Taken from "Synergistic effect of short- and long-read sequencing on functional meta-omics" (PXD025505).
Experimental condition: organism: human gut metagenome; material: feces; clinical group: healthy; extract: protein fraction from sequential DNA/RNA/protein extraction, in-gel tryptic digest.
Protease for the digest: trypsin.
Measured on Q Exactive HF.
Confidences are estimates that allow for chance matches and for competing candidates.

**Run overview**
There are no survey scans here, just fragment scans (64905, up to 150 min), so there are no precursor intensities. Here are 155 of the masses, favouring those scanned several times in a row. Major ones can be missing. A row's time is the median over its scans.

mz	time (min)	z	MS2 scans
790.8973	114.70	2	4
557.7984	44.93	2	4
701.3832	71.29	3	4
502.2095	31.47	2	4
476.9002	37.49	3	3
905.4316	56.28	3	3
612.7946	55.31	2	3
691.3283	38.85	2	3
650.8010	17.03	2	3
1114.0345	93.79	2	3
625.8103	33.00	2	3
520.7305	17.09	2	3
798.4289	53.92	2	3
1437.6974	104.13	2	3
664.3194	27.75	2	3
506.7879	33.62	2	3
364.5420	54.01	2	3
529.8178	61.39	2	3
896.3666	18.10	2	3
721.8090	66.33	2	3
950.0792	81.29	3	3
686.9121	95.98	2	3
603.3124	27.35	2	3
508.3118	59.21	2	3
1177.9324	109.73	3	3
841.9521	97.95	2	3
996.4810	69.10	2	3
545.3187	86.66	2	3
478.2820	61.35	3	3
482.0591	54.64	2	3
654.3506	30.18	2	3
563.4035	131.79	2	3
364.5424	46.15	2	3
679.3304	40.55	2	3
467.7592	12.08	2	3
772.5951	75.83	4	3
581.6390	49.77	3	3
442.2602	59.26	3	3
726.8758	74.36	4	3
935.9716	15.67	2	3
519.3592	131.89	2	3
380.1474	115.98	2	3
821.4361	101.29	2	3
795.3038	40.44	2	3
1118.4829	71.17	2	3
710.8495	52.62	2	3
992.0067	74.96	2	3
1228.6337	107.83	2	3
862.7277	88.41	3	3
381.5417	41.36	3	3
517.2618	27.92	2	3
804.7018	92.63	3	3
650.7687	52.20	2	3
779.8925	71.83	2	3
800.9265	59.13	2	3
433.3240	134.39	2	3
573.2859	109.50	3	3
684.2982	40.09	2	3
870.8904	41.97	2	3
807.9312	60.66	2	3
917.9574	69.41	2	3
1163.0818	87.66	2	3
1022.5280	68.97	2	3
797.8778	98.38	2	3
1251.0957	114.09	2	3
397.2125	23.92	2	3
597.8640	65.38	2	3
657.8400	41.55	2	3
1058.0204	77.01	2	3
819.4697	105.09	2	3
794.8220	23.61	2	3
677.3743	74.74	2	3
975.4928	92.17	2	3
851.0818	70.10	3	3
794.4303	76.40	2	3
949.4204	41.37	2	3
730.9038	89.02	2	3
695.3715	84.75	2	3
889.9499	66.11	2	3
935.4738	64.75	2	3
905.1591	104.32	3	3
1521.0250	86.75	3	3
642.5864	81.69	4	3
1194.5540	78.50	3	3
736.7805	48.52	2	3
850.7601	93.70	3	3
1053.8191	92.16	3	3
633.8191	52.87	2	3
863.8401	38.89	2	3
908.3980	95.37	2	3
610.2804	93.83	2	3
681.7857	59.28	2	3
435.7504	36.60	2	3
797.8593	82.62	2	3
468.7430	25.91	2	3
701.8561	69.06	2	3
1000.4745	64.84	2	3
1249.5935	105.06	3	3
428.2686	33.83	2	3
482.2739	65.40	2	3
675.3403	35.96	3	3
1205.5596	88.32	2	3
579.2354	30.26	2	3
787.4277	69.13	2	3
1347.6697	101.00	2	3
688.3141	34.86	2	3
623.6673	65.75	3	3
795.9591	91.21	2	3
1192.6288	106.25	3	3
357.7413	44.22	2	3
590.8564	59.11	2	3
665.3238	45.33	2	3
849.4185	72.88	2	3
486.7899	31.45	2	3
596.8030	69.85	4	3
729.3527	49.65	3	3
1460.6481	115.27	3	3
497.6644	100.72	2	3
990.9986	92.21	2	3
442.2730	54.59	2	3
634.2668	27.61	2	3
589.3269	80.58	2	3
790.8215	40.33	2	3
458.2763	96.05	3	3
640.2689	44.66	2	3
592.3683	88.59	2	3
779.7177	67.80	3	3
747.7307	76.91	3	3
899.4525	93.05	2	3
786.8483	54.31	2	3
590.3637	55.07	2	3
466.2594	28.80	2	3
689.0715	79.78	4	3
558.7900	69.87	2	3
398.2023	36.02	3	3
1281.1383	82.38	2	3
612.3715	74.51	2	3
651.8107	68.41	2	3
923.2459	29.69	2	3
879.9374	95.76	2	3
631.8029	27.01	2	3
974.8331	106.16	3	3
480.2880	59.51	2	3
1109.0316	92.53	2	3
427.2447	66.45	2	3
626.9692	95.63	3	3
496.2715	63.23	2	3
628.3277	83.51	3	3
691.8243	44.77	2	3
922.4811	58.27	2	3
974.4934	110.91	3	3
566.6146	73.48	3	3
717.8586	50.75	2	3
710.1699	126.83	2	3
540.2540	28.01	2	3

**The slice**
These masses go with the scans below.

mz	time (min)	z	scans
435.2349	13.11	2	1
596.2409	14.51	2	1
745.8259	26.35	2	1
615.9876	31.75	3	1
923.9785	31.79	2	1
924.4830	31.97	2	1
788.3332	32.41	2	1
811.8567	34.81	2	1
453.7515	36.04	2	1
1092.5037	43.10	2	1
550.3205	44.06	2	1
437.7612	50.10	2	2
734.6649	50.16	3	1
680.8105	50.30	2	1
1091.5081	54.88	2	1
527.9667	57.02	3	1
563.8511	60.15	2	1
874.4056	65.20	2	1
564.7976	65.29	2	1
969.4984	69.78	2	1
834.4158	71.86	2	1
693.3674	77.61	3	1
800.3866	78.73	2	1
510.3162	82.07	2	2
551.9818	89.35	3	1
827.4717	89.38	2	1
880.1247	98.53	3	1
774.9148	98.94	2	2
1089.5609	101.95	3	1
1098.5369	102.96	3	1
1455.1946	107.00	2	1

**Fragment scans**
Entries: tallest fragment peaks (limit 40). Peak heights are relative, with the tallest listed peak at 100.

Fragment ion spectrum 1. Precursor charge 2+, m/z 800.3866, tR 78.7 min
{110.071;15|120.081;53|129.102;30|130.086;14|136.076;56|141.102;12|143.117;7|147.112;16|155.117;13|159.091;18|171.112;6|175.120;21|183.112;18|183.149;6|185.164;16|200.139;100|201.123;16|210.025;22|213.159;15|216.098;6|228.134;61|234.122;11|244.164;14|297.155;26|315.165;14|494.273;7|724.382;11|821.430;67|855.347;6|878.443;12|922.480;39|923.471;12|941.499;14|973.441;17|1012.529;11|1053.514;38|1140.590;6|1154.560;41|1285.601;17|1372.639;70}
Marked peaks:
y1 175.120
y4 494.273
y6 724.382
y7 821.430
y8 922.480
y9 1053.514
y10 1154.560
y11 1285.601
y12 1372.639
b2 228.134
b3 315.165
b3-H2O 297.155
a2 200.139
int. IS-H2O 183.112
int. IS 201.123
immonium F 120.081
Candidate sequences:
  NISMTMTPMVFTAR 99%

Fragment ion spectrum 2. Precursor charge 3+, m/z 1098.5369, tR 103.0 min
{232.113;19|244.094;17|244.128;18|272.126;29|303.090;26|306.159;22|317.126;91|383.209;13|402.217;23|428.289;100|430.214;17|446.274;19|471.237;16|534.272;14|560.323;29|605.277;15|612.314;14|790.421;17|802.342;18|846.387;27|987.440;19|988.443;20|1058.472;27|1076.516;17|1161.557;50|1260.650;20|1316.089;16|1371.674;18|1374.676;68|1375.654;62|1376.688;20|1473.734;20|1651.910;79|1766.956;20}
Marked peaks:
y3 446.274
y4 560.323
y6 790.421
y9 1161.557
y10 1260.650
y12 1473.734
b12 1374.676
b4-H2O 430.214
b8-NH3 846.387
Candidate sequences:
  LYGNSISQPWVEDGATTVNVDQQVMNWIK isolated at M+1 65%
  LYGN(deam)SISQPWVEDGATTVNVDQQVMNWIK 20%
  LYGNSISQ(deam)PWVEDGATTVNVDQQVMNWIK 5%

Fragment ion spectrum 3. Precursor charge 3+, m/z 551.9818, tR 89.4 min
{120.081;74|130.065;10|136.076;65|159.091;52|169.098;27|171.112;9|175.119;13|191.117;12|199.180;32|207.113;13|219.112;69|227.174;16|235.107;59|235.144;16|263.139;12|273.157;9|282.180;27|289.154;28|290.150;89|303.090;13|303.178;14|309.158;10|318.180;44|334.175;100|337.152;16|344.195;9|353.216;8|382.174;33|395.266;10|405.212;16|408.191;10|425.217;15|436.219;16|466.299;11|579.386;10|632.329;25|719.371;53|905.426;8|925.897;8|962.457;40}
Marked peaks:
y1 175.119
y2 303.178
y4²⁺ 273.157
y5 632.329
y6 719.371
y8 962.457
b2 227.174
b4 395.266
b5 466.299
b6 579.386
a2 199.180
int. IAP 282.180
int. IAPA 353.216
immonium W 159.091
Candidate sequences:
  IIAPALIGWSSLEQR 99%

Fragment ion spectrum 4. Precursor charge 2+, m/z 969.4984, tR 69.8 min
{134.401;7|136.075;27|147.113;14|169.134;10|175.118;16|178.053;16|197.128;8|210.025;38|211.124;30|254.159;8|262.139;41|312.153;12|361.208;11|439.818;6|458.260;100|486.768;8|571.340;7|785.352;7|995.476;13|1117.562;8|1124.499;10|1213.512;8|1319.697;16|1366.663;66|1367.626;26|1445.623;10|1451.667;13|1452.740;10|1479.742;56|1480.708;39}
Marked peaks:
y1 147.113
y2 262.139
y3 361.208
y4 458.260
y5 571.340
b2 254.159
b9 995.476
b12 1366.663
b13 1479.742
int. PV-CO 169.134
int. PV 197.128
int. PVD 312.153
Candidate sequences:
  RPSPEELADELEIPVDK isolated at M+1 90%

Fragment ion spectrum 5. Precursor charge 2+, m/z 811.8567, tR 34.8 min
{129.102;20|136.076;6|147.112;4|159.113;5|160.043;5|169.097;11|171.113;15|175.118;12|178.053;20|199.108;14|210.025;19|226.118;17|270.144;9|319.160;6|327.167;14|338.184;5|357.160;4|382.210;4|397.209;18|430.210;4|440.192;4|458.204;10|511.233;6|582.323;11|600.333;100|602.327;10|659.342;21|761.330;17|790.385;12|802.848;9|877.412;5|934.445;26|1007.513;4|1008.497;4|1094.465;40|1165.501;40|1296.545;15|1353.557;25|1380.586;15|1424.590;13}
Marked peaks:
y1 175.118
y6 602.327
y7 659.342
y8 790.385
y9 877.412
y10 934.445
y11 1094.465
y12 1165.501
y13 1296.545
y14 1353.557
y15 1424.590
y16²⁺ 761.330
b2 199.108
b3 270.144
b4 327.167
b5 458.204
y9-H2O²⁺ 430.210
b5-H2O 440.192
b6-H2O 511.233
a2 171.113
parent-H2O²⁺ 802.848
int. PA 169.097
int. PAG 226.118
int. PAGM 357.160
Candidate sequences:
  TPAGMAC(cam)GSMGPTTAGR 99%

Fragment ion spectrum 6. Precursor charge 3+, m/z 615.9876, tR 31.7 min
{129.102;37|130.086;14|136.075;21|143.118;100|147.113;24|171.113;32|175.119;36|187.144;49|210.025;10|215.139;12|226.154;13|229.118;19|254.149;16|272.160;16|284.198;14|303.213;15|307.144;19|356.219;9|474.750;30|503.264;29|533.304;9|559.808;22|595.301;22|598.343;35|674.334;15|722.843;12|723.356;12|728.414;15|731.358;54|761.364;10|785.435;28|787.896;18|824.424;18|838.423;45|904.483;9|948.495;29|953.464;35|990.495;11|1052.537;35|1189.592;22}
Marked peaks:
y1 175.119
y2 303.213
y4 533.304
y6 824.424
y7 953.464
y8 1052.537
y9 1189.592
y9²⁺ 595.301
y11²⁺ 674.334
y12²⁺ 731.358
y13²⁺ 787.896
y14²⁺ 838.423
b2 171.113
b3 272.160
y12-NH3²⁺ 722.843
b3-H2O 254.149
a2 143.118
int. IT-CO 187.144
int. IT 215.139
int. VE 229.118
immonium Y 136.075
Candidate sequences:
  GITINSAHVEYQTEKR 99%

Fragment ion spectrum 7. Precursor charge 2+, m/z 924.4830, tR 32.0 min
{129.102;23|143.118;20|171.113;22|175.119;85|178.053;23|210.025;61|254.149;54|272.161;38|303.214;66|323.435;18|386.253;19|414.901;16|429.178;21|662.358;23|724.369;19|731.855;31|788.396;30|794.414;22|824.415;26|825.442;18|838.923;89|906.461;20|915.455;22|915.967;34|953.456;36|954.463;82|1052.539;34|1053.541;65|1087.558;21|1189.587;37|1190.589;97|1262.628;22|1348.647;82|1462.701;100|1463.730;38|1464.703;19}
Marked peaks:
y1 175.119
y2 303.214
y5 662.358
y7 954.463
y8 1053.541
y9 1190.589
y11 1348.647
y12 1462.701
y12²⁺ 731.855
y13²⁺ 788.396
y14²⁺ 838.923
b2 171.113
b3 272.161
b8 794.414
b3-H2O 254.149
a2 143.118
parent-NH3²⁺ 915.455
Candidate sequences:
  GITINSAHVEYQ(deam)TEKR isolated at M+1 55%
  GITIN(deam)SAHVEYQTEKR isolated at M+1 30%

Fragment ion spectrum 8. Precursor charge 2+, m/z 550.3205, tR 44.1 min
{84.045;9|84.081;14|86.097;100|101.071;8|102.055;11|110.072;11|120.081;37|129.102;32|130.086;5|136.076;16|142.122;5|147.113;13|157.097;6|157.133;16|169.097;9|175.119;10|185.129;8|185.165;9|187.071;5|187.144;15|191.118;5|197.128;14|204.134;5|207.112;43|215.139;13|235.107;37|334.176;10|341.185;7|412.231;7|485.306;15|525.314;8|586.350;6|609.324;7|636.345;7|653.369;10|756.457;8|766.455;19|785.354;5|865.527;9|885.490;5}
Marked peaks:
y1 147.113
y4 412.231
y5 525.314
y6 653.369
y7 766.455
y8 865.527
b2 235.107
b3 334.176
y1-H2O 129.102
y1-NH3 130.086
y6-NH3 636.345
a2 207.112
int. LA-CO 157.133
int. LA 185.129
immonium Q-NH3 84.045
immonium K-NH3 84.081
immonium L/I 86.097
immonium Q 101.071
immonium H 110.072
immonium F 120.081
Candidate sequences:
  SFVIQLAGHK 90%

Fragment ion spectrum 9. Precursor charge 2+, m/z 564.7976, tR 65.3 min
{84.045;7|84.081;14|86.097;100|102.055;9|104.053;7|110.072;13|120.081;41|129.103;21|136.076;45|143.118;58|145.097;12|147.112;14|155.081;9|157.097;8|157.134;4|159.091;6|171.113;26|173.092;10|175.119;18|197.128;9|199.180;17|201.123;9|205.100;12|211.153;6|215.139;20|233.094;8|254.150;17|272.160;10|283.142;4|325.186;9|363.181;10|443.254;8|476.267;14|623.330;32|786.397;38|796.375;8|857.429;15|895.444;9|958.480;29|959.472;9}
Marked peaks:
y1 175.119
y3 363.181
y4 476.267
y5 623.330
y6 786.397
y7 857.429
y8 958.480
b2 171.113
b3 272.160
b3-H2O 254.150
b4-H2O 325.186
a2 143.118
int. TA-CO 145.097
int. TA-H2O 155.081
int. TA 173.092
int. VT 201.123
immonium L/I 86.097
immonium M 104.053
immonium F 120.081
immonium Y 136.076
Candidate sequences:
  AVTAYFIMGR 99%

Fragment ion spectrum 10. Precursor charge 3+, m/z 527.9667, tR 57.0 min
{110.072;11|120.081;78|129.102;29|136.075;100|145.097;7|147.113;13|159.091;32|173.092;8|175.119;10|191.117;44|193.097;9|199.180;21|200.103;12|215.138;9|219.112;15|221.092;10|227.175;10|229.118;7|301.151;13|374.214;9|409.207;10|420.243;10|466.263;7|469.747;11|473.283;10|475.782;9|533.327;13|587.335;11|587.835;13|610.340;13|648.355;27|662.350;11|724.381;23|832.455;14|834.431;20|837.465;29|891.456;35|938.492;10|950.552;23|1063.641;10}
Marked peaks:
y1 175.119
y3 374.214
y4 473.283
y5 610.340
y6 724.381
y7 837.465
y8 950.552
y8²⁺ 475.782
y9 1063.641
b2 219.112
y10-NH3²⁺ 587.835
a2 191.117
int. TAQ 301.151
immonium H 110.072
immonium F 120.081
Candidate sequences:
  AFTAQIIINHVQAR 99%

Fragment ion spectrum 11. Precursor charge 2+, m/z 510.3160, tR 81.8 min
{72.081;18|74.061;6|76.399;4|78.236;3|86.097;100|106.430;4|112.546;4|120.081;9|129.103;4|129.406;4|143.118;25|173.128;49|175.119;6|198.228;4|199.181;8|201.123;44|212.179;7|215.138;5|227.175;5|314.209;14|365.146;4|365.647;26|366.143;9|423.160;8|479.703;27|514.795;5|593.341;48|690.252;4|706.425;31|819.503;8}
Marked peaks:
y1 175.119
y5 593.341
y6 706.425
y7 819.503
b2 201.123
b3 314.209
a2 173.128
int. LL-CO 199.181
int. IT 215.138
int. LL 227.175
immonium T 74.061
immonium L/I 86.097
immonium F 120.081
Candidate sequences:
  SLLLGFITR 98%

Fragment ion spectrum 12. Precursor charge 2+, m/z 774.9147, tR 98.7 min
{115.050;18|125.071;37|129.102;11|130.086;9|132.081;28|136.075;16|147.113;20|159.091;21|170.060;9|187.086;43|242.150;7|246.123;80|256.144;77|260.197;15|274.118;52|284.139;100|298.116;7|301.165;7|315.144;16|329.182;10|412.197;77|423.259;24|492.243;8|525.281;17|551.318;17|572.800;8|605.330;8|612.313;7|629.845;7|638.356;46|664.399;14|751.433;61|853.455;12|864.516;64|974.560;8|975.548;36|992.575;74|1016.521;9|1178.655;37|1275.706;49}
Marked peaks:
y1 147.113
y2 260.197
y3 423.259
y4 551.318
y5 664.399
y6 751.433
y7 864.516
y8 992.575
y9 1178.655
y10 1275.706
y10²⁺ 638.356
b2 274.118
y1-H2O 129.102
y1-NH3 130.086
y8-H2O 974.560
y8-NH3 975.548
y10-NH3²⁺ 629.845
a2 246.123
int. QI 242.150
int. WP-CO 256.144
int. WP 284.139
int. WQ 315.144
int. QIS 329.182
int. PWQ 412.197
int. SLQY 492.243
int. PWQI 525.281
int. PWQIS 612.313
immonium Y 136.075
immonium W 159.091
Candidate sequences:
  SWPWQISLQYLK 99%

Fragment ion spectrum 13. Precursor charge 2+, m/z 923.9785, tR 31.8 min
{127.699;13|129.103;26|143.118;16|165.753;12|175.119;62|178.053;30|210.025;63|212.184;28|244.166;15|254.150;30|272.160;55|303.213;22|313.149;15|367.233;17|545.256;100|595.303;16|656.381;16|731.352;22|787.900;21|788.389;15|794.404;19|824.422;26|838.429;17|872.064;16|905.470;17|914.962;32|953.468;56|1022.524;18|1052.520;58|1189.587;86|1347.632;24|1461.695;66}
Marked peaks:
y1 175.119
y2 303.213
y6 824.422
y7 953.468
y8 1052.520
y9 1189.587
y9²⁺ 595.303
y12 1461.695
y12²⁺ 731.352
y13²⁺ 787.900
y14²⁺ 838.429
b3 272.160
b8 794.404
b10 1022.524
b3-H2O 254.150
b4-H2O 367.233
a2 143.118
a3 244.166
parent-NH3²⁺ 914.962
Candidate sequences:
  GITINSAHVEYQTEKR isolated at M+1 99%

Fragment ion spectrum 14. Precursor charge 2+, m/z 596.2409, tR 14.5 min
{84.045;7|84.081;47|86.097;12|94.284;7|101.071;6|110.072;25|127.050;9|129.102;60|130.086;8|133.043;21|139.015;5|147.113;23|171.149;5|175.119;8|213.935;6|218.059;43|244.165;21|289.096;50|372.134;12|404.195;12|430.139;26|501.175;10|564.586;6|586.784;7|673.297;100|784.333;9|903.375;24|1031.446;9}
Marked peaks:
y1 147.113
y2 244.165
y3 404.195
y6 673.297
y10 1031.446
b2 218.059
b3 289.096
y1-H2O 129.102
y1-NH3 130.086
y7-H2O 784.333
b4-H2O 372.134
b5-H2O 501.175
a1 133.043
int. PGDC(cam) 430.139
immonium E-H2O 84.045
immonium K-NH3 84.081
Candidate sequences:
  C(cam)GATEPGDC(cam)PK 99%

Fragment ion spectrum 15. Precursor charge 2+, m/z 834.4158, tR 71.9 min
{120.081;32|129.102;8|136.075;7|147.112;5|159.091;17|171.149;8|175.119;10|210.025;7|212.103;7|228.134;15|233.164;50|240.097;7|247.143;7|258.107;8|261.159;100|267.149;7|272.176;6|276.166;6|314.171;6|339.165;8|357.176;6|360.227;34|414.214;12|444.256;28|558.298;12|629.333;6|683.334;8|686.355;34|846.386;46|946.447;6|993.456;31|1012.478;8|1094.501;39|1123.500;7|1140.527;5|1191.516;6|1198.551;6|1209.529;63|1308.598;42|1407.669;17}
Marked peaks:
y1 175.119
y2 276.166
y4 444.256
y5 558.298
y6 629.333
y7 686.355
y8 846.386
y9 993.456
y10 1094.501
y11 1209.529
y12 1308.598
y13 1407.669
b2 261.159
b3 360.227
y11-H2O 1191.516
a2 233.164
int. NP 212.103
int. FV 247.143
int. VVD 314.171
immonium F 120.081
Candidate sequences:
  LFVVDTFC(cam)GANPATR 99%

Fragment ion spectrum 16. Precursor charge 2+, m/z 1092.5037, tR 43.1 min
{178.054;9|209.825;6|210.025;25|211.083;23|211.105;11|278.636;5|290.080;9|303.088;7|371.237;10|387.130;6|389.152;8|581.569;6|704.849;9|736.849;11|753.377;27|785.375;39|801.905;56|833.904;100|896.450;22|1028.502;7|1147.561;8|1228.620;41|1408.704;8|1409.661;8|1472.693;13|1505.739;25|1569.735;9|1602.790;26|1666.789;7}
Marked peaks:
y3 371.237
y11 1228.620
y13 1472.693
y13²⁺ 736.849
y14 1569.735
y14²⁺ 785.375
y15 1666.789
y15²⁺ 833.904
b3 389.152
y13-CH4SO²⁺ 704.849
y14-CH4SO 1505.739
y14-CH4SO²⁺ 753.377
y15-CH4SO 1602.790
y15-CH4SO²⁺ 801.905
b2-H2O 211.105
int. EC(cam) 290.080
int. C(cam)EP 387.130
Candidate sequences:
  VEC(cam)EPPPM(ox)PTC(cam)SNGLQPVR 90%

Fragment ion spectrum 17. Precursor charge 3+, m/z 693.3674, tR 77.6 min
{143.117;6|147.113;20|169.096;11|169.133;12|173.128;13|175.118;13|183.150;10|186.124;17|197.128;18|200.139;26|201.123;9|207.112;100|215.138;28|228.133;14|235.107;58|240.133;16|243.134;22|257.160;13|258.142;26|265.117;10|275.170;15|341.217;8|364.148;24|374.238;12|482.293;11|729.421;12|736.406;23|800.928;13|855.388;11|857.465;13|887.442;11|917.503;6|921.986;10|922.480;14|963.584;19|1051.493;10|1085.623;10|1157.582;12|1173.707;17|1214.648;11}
Marked peaks: none
Candidate sequences: unidentified

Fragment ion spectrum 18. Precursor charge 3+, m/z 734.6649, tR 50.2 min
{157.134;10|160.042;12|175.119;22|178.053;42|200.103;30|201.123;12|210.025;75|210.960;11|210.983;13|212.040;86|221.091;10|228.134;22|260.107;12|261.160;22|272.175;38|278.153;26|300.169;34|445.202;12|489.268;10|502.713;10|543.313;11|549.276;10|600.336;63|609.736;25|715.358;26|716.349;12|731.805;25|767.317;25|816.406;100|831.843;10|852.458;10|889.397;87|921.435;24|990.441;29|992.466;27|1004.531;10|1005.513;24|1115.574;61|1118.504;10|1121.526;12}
Marked peaks:
y2 278.153
y7 852.458
b2 200.103
b11²⁺ 609.736
b13²⁺ 731.805
b14²⁺ 767.317
Candidate sequences:
  AQAHEENDHADMLAQYVMK isolated at M+1 75%

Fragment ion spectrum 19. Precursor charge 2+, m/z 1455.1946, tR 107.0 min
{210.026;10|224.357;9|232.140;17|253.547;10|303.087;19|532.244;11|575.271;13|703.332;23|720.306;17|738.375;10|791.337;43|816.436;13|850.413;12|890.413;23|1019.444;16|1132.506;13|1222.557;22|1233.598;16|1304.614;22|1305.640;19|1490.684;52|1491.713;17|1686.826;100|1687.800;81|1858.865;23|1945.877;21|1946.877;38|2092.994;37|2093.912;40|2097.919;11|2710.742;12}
Marked peaks:
y2 232.140
y5 532.244
y7 720.306
y8 791.337
y9 890.413
y10 1019.444
y12 1233.598
y13 1304.614
y14 1490.684
y16 1686.826
y18 1858.865
y19 1945.877
y20 2092.994
b5 575.271
b6 703.332
b7 816.436
b11 1222.557
y19 M+1 1946.877
Candidate sequences:
  IPSYNQLFSGDPVWATLEVAGMGQDGR isolated at M+1 98%

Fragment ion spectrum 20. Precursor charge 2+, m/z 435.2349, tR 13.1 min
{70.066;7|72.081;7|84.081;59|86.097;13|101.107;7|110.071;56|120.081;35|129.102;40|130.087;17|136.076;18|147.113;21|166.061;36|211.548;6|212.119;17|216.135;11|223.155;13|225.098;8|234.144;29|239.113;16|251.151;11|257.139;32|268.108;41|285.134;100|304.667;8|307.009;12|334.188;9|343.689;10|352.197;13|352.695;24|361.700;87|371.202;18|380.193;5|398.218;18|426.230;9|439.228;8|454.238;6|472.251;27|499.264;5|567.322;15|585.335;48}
Marked peaks:
y1 147.113
y2 234.144
y3 371.202
y4 472.251
y5 585.335
y6²⁺ 361.700
b2 285.134
b3 398.218
b4 499.264
y1-H2O 129.102
y1-NH3 130.087
y2-H2O 216.135
y4-H2O 454.238
y5-H2O 567.322
y6-H2O²⁺ 352.695
a2 257.139
parent-H2O²⁺ 426.230
int. HI-CO 223.155
int. HS 225.098
int. TH 239.113
int. HI 251.151
int. HIT-H2O 334.188
int. HIT 352.197
int. ITHS 439.228
immonium K-NH3 84.081
immonium L/I 86.097
immonium K 101.107
immonium H 110.071
immonium F 120.081
Candidate sequences:
  FHITHSK 99%

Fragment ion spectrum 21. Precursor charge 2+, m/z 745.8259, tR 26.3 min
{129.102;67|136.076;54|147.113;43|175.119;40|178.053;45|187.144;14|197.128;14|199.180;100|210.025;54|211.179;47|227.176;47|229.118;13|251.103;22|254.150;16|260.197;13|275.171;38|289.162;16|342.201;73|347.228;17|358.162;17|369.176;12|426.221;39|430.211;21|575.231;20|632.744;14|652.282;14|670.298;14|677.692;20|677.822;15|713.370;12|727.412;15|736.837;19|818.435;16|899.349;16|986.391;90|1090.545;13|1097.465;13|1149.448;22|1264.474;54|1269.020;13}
Marked peaks:
y1 175.119
y2 289.162
y3 426.221
y5 670.298
y7 899.349
y8 986.391
y9 1149.448
y9²⁺ 575.231
y10 1264.474
y10²⁺ 632.744
b2 227.176
b3 342.201
y5-H2O 652.282
a2 199.180
parent-H2O²⁺ 736.837
int. LD 229.118
int. YS 251.103
immonium Y 136.076
Candidate sequences:
  LLDYSNDEDHNR 99%

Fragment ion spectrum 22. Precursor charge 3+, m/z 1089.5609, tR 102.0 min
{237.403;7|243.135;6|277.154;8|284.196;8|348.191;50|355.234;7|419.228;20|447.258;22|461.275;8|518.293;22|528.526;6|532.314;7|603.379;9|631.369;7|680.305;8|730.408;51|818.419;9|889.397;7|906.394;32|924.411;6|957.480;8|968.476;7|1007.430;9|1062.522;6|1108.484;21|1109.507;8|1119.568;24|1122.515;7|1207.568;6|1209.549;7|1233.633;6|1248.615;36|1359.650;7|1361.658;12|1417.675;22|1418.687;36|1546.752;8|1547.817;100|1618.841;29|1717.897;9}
Marked peaks:
y6 680.305
y8 906.394
y9 1007.430
y10 1108.484
y11 1207.568
y13 1417.675
b4 419.228
b5 532.314
b6 631.369
a6 603.379
y13 M+1 1418.687
Candidate sequences:
  FTIGIVDDVTNLSLETGAPIVTTPEGTTNC(cam)K isolated at M+3 85%
  FTIGIVDDVTN(deam)LSLETGAPIVTTPEGTTNC(cam)K isolated at M+2 5%

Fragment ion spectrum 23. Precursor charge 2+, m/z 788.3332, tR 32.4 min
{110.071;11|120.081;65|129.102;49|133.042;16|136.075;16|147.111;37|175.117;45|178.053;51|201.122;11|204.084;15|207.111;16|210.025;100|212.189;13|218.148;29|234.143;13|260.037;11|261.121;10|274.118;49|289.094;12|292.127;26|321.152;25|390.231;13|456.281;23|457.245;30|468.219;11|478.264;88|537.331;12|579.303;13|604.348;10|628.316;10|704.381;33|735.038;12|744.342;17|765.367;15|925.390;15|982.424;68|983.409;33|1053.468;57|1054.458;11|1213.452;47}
Marked peaks:
y1 147.111
y2 218.148
y4 478.264
y5 579.303
y7 765.367
y8 925.390
y9 982.424
y10 1053.468
b3 292.127
y1-H2O 129.102
y2-NH3 201.122
b3-H2O 274.118
a2 207.111
int. PY 261.121
int. GAC(cam) 289.094
immonium F 120.081
immonium C(cam) 133.042
immonium Y 136.075
Candidate sequences:
  FSGAC(cam)AGC(cam)GETPYAK 99%

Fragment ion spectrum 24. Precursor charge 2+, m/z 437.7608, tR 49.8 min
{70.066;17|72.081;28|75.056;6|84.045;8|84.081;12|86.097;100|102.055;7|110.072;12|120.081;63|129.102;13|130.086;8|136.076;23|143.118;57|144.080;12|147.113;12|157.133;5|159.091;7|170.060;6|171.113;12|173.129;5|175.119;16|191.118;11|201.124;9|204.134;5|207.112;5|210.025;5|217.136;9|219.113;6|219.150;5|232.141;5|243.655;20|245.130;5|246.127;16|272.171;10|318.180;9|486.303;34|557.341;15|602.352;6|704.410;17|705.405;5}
Marked peaks:
y1 175.119
y4 486.303
y4²⁺ 243.655
y5 557.341
y6 704.410
b2 171.113
b3 318.180
a2 143.118
int. FA-CO 191.118
int. FA 219.113
immonium P 70.066
immonium L/I 86.097
immonium F 120.081
Candidate sequences:
  GIFAPTIR 98%

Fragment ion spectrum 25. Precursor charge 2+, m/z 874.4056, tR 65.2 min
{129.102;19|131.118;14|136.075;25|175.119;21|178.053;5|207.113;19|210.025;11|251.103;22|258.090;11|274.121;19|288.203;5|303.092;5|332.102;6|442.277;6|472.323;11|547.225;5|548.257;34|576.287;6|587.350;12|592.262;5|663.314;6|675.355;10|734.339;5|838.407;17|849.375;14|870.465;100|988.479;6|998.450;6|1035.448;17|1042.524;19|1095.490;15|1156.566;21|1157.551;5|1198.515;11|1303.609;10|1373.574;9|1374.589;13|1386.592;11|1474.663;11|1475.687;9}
Marked peaks:
y1 175.119
y2 288.203
y4 472.323
y5 587.350
y8 870.465
y10 1042.524
y11 1156.566
b2 274.121
b5 592.262
int. C(cam)GN 332.102
Candidate sequences:
  LC(cam)GNFNGDPADDLALR 99%

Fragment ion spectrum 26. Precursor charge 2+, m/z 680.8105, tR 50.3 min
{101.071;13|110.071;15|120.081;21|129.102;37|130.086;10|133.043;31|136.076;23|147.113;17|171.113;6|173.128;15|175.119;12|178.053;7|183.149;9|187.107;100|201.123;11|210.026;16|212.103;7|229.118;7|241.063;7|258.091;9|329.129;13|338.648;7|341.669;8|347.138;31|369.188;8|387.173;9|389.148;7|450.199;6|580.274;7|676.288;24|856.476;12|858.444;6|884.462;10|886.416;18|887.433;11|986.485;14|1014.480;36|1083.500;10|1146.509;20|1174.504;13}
Marked peaks:
y2 187.107
y3 347.138
b3 369.188
b5 676.288
b5²⁺ 338.648
b6²⁺ 387.173
b7 886.416
b8 1014.480
b9 1174.504
y3-H2O 329.129
a8 986.485
a9 1146.509
int. C(cam)P 258.091
immonium Q 101.071
immonium F 120.081
immonium C(cam) 133.043
Candidate sequences:
  RPDFC(cam)PLQC(cam)PA 99%

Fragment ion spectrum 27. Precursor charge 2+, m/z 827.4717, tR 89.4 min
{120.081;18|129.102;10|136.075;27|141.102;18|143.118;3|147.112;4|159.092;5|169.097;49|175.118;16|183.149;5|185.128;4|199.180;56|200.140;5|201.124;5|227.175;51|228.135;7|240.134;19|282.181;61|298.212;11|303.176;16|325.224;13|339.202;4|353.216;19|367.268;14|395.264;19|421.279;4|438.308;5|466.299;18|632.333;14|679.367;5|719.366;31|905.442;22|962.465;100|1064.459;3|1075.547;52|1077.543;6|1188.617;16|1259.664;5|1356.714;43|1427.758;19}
The same neutral mass as scan 3, at another charge and at about the same time. The peaks in common include that scan's b2, b4, b5, y1, y2, y5, y6 and y8.
Marked peaks:
y1 175.118
y2 303.176
y5 632.333
y6 719.366
y7 905.442
y8 962.465
y9 1075.547
y10 1188.617
y11 1259.664
y12 1356.714
y13 1427.758
b2 227.175
b3 298.212
b4 395.264
b5 466.299
a2 199.180
a4 367.268
a5 438.308
int. AP-CO 141.102
int. AP 169.097
int. IA 185.128
int. SL 201.124
int. APA 240.134
int. IAP 282.181
int. IAPA 353.216
immonium W 159.092
Candidate sequences:
  IIAPALIGWSSLEQR 99%

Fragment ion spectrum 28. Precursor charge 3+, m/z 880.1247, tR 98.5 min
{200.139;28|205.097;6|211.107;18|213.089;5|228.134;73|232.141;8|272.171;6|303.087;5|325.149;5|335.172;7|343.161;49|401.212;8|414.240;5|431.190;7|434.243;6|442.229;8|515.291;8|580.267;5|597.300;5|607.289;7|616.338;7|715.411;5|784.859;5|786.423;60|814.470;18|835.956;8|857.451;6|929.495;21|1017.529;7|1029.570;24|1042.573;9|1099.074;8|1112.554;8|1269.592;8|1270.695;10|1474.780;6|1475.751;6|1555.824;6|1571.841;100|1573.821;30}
Marked peaks:
y3 401.212
y5 616.338
y6 715.411
y7 814.470
y8 929.495
y9 1042.573
y11 1270.695
y13 1474.780
y14 1571.841
y14²⁺ 786.423
y15²⁺ 835.956
b2 228.134
b3 343.161
b4 442.229
b2-NH3 211.107
b3-H2O 325.149
a2 200.139
int. GF 205.097
int. PGFE 431.190
Candidate sequences:
  NLDVYGTGFVPGFEVLDVVSKPER isolated at M+1 98%

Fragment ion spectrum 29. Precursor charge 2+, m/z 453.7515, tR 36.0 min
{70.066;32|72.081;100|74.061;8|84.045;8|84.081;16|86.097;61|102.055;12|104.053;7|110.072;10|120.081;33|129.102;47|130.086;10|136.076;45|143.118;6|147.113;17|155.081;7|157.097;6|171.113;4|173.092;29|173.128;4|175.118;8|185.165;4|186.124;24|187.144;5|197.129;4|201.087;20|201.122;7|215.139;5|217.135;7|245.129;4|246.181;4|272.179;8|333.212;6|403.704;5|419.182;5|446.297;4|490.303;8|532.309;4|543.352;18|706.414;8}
Marked peaks:
y1 147.113
y2 246.181
y3 333.212
y4 446.297
y5 543.352
y5²⁺ 272.179
y6 706.414
b2 201.087
y1-H2O 129.102
y1-NH3 130.086
y4-NH3²⁺ 215.139
a2 173.092
int. LS-CO 173.128
int. LS 201.122
immonium P 70.066
immonium V 72.081
immonium E-H2O 84.045
immonium K-NH3 84.081
immonium L/I 86.097
immonium E 102.055
immonium Y 136.076
Candidate sequences:
  AEYPLSVK 95%

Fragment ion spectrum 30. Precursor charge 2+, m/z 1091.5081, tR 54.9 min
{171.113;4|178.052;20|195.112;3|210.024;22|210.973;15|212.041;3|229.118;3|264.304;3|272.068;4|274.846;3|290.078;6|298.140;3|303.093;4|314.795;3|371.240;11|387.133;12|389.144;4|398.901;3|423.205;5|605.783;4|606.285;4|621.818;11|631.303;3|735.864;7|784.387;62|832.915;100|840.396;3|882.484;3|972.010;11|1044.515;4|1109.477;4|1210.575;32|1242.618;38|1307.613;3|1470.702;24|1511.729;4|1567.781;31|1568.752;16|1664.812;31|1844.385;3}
Marked peaks:
y3 371.240
y9 1044.515
y11 1242.618
y11²⁺ 621.818
y13 1470.702
y13²⁺ 735.864
y14 1567.781
y14²⁺ 784.387
y15 1664.812
y15²⁺ 832.915
b2 229.118
b3 389.144
int. GL 171.113
int. PP 195.112
int. EC(cam)-H2O 272.068
int. EC(cam) 290.078
int. C(cam)EP 387.133
int. PPPM 423.205
Candidate sequences:
  VEC(cam)EPPPMPTC(pam)SNGLQPVR 35%

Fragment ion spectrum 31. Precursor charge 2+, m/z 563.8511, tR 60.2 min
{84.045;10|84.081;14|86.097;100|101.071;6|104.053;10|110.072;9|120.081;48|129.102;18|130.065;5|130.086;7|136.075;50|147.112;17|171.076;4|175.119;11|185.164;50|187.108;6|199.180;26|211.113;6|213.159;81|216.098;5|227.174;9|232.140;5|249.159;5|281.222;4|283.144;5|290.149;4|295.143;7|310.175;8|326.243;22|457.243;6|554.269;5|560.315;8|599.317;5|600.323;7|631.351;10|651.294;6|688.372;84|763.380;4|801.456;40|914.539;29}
Marked peaks:
y1 175.119
y2 232.140
y5 560.315
y6 631.351
y7 688.372
y8 801.456
y9 914.539
b2 213.159
b3 326.243
a2 185.164
int. LL-CO 199.180
int. TN 216.098
int. LL 227.174
immonium L/I 86.097
Candidate sequences:
  VLLIGATNIGR 99%

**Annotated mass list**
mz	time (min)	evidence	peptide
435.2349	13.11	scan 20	FHITHSK
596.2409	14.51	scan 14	C(cam)GATEPGDC(cam)PK
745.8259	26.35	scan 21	LLDYSNDEDHNR
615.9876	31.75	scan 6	GITINSAHVEYQTEKR
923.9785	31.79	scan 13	GITINSAHVEYQTEKR isolated at M+1
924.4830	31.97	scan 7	GITINSAHVEYQ(deam)TEKR isolated at M+1 (uncertain)
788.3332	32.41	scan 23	FSGAC(cam)AGC(cam)GETPYAK
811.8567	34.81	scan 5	TPAGMAC(cam)GSMGPTTAGR
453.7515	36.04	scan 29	AEYPLSVK
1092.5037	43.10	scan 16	VEC(cam)EPPPM(ox)PTC(cam)SNGLQPVR
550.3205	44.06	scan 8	SFVIQLAGHK
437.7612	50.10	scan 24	GIFAPTIR
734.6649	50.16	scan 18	AQAHEENDHADMLAQYVMK isolated at M+1 (uncertain)
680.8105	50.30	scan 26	RPDFC(cam)PLQC(cam)PA
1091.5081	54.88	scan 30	VEC(cam)EPPPMPTC(pam)SNGLQPVR (only a guess)
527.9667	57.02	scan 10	AFTAQIIINHVQAR
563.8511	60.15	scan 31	VLLIGATNIGR
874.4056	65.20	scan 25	LC(cam)GNFNGDPADDLALR
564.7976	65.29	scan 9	AVTAYFIMGR
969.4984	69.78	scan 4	RPSPEELADELEIPVDK isolated at M+1
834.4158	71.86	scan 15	LFVVDTFC(cam)GANPATR
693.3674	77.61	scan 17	unknown
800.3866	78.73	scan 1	NISMTMTPMVFTAR
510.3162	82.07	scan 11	SLLLGFITR
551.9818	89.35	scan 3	IIAPALIGWSSLEQR
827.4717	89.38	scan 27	IIAPALIGWSSLEQR
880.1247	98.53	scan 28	NLDVYGTGFVPGFEVLDVVSKPER isolated at M+1
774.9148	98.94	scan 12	SWPWQISLQYLK
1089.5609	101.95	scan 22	FTIGIVDDVTNLSLETGAPIVTTPEGTTNC(cam)K isolated at M+3
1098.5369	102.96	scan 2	LYGNSISQPWVEDGATTVNVDQQVMNWIK isolated at M+1 (uncertain)
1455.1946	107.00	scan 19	IPSYNQLFSGDPVWATLEVAGMGQDGR isolated at M+1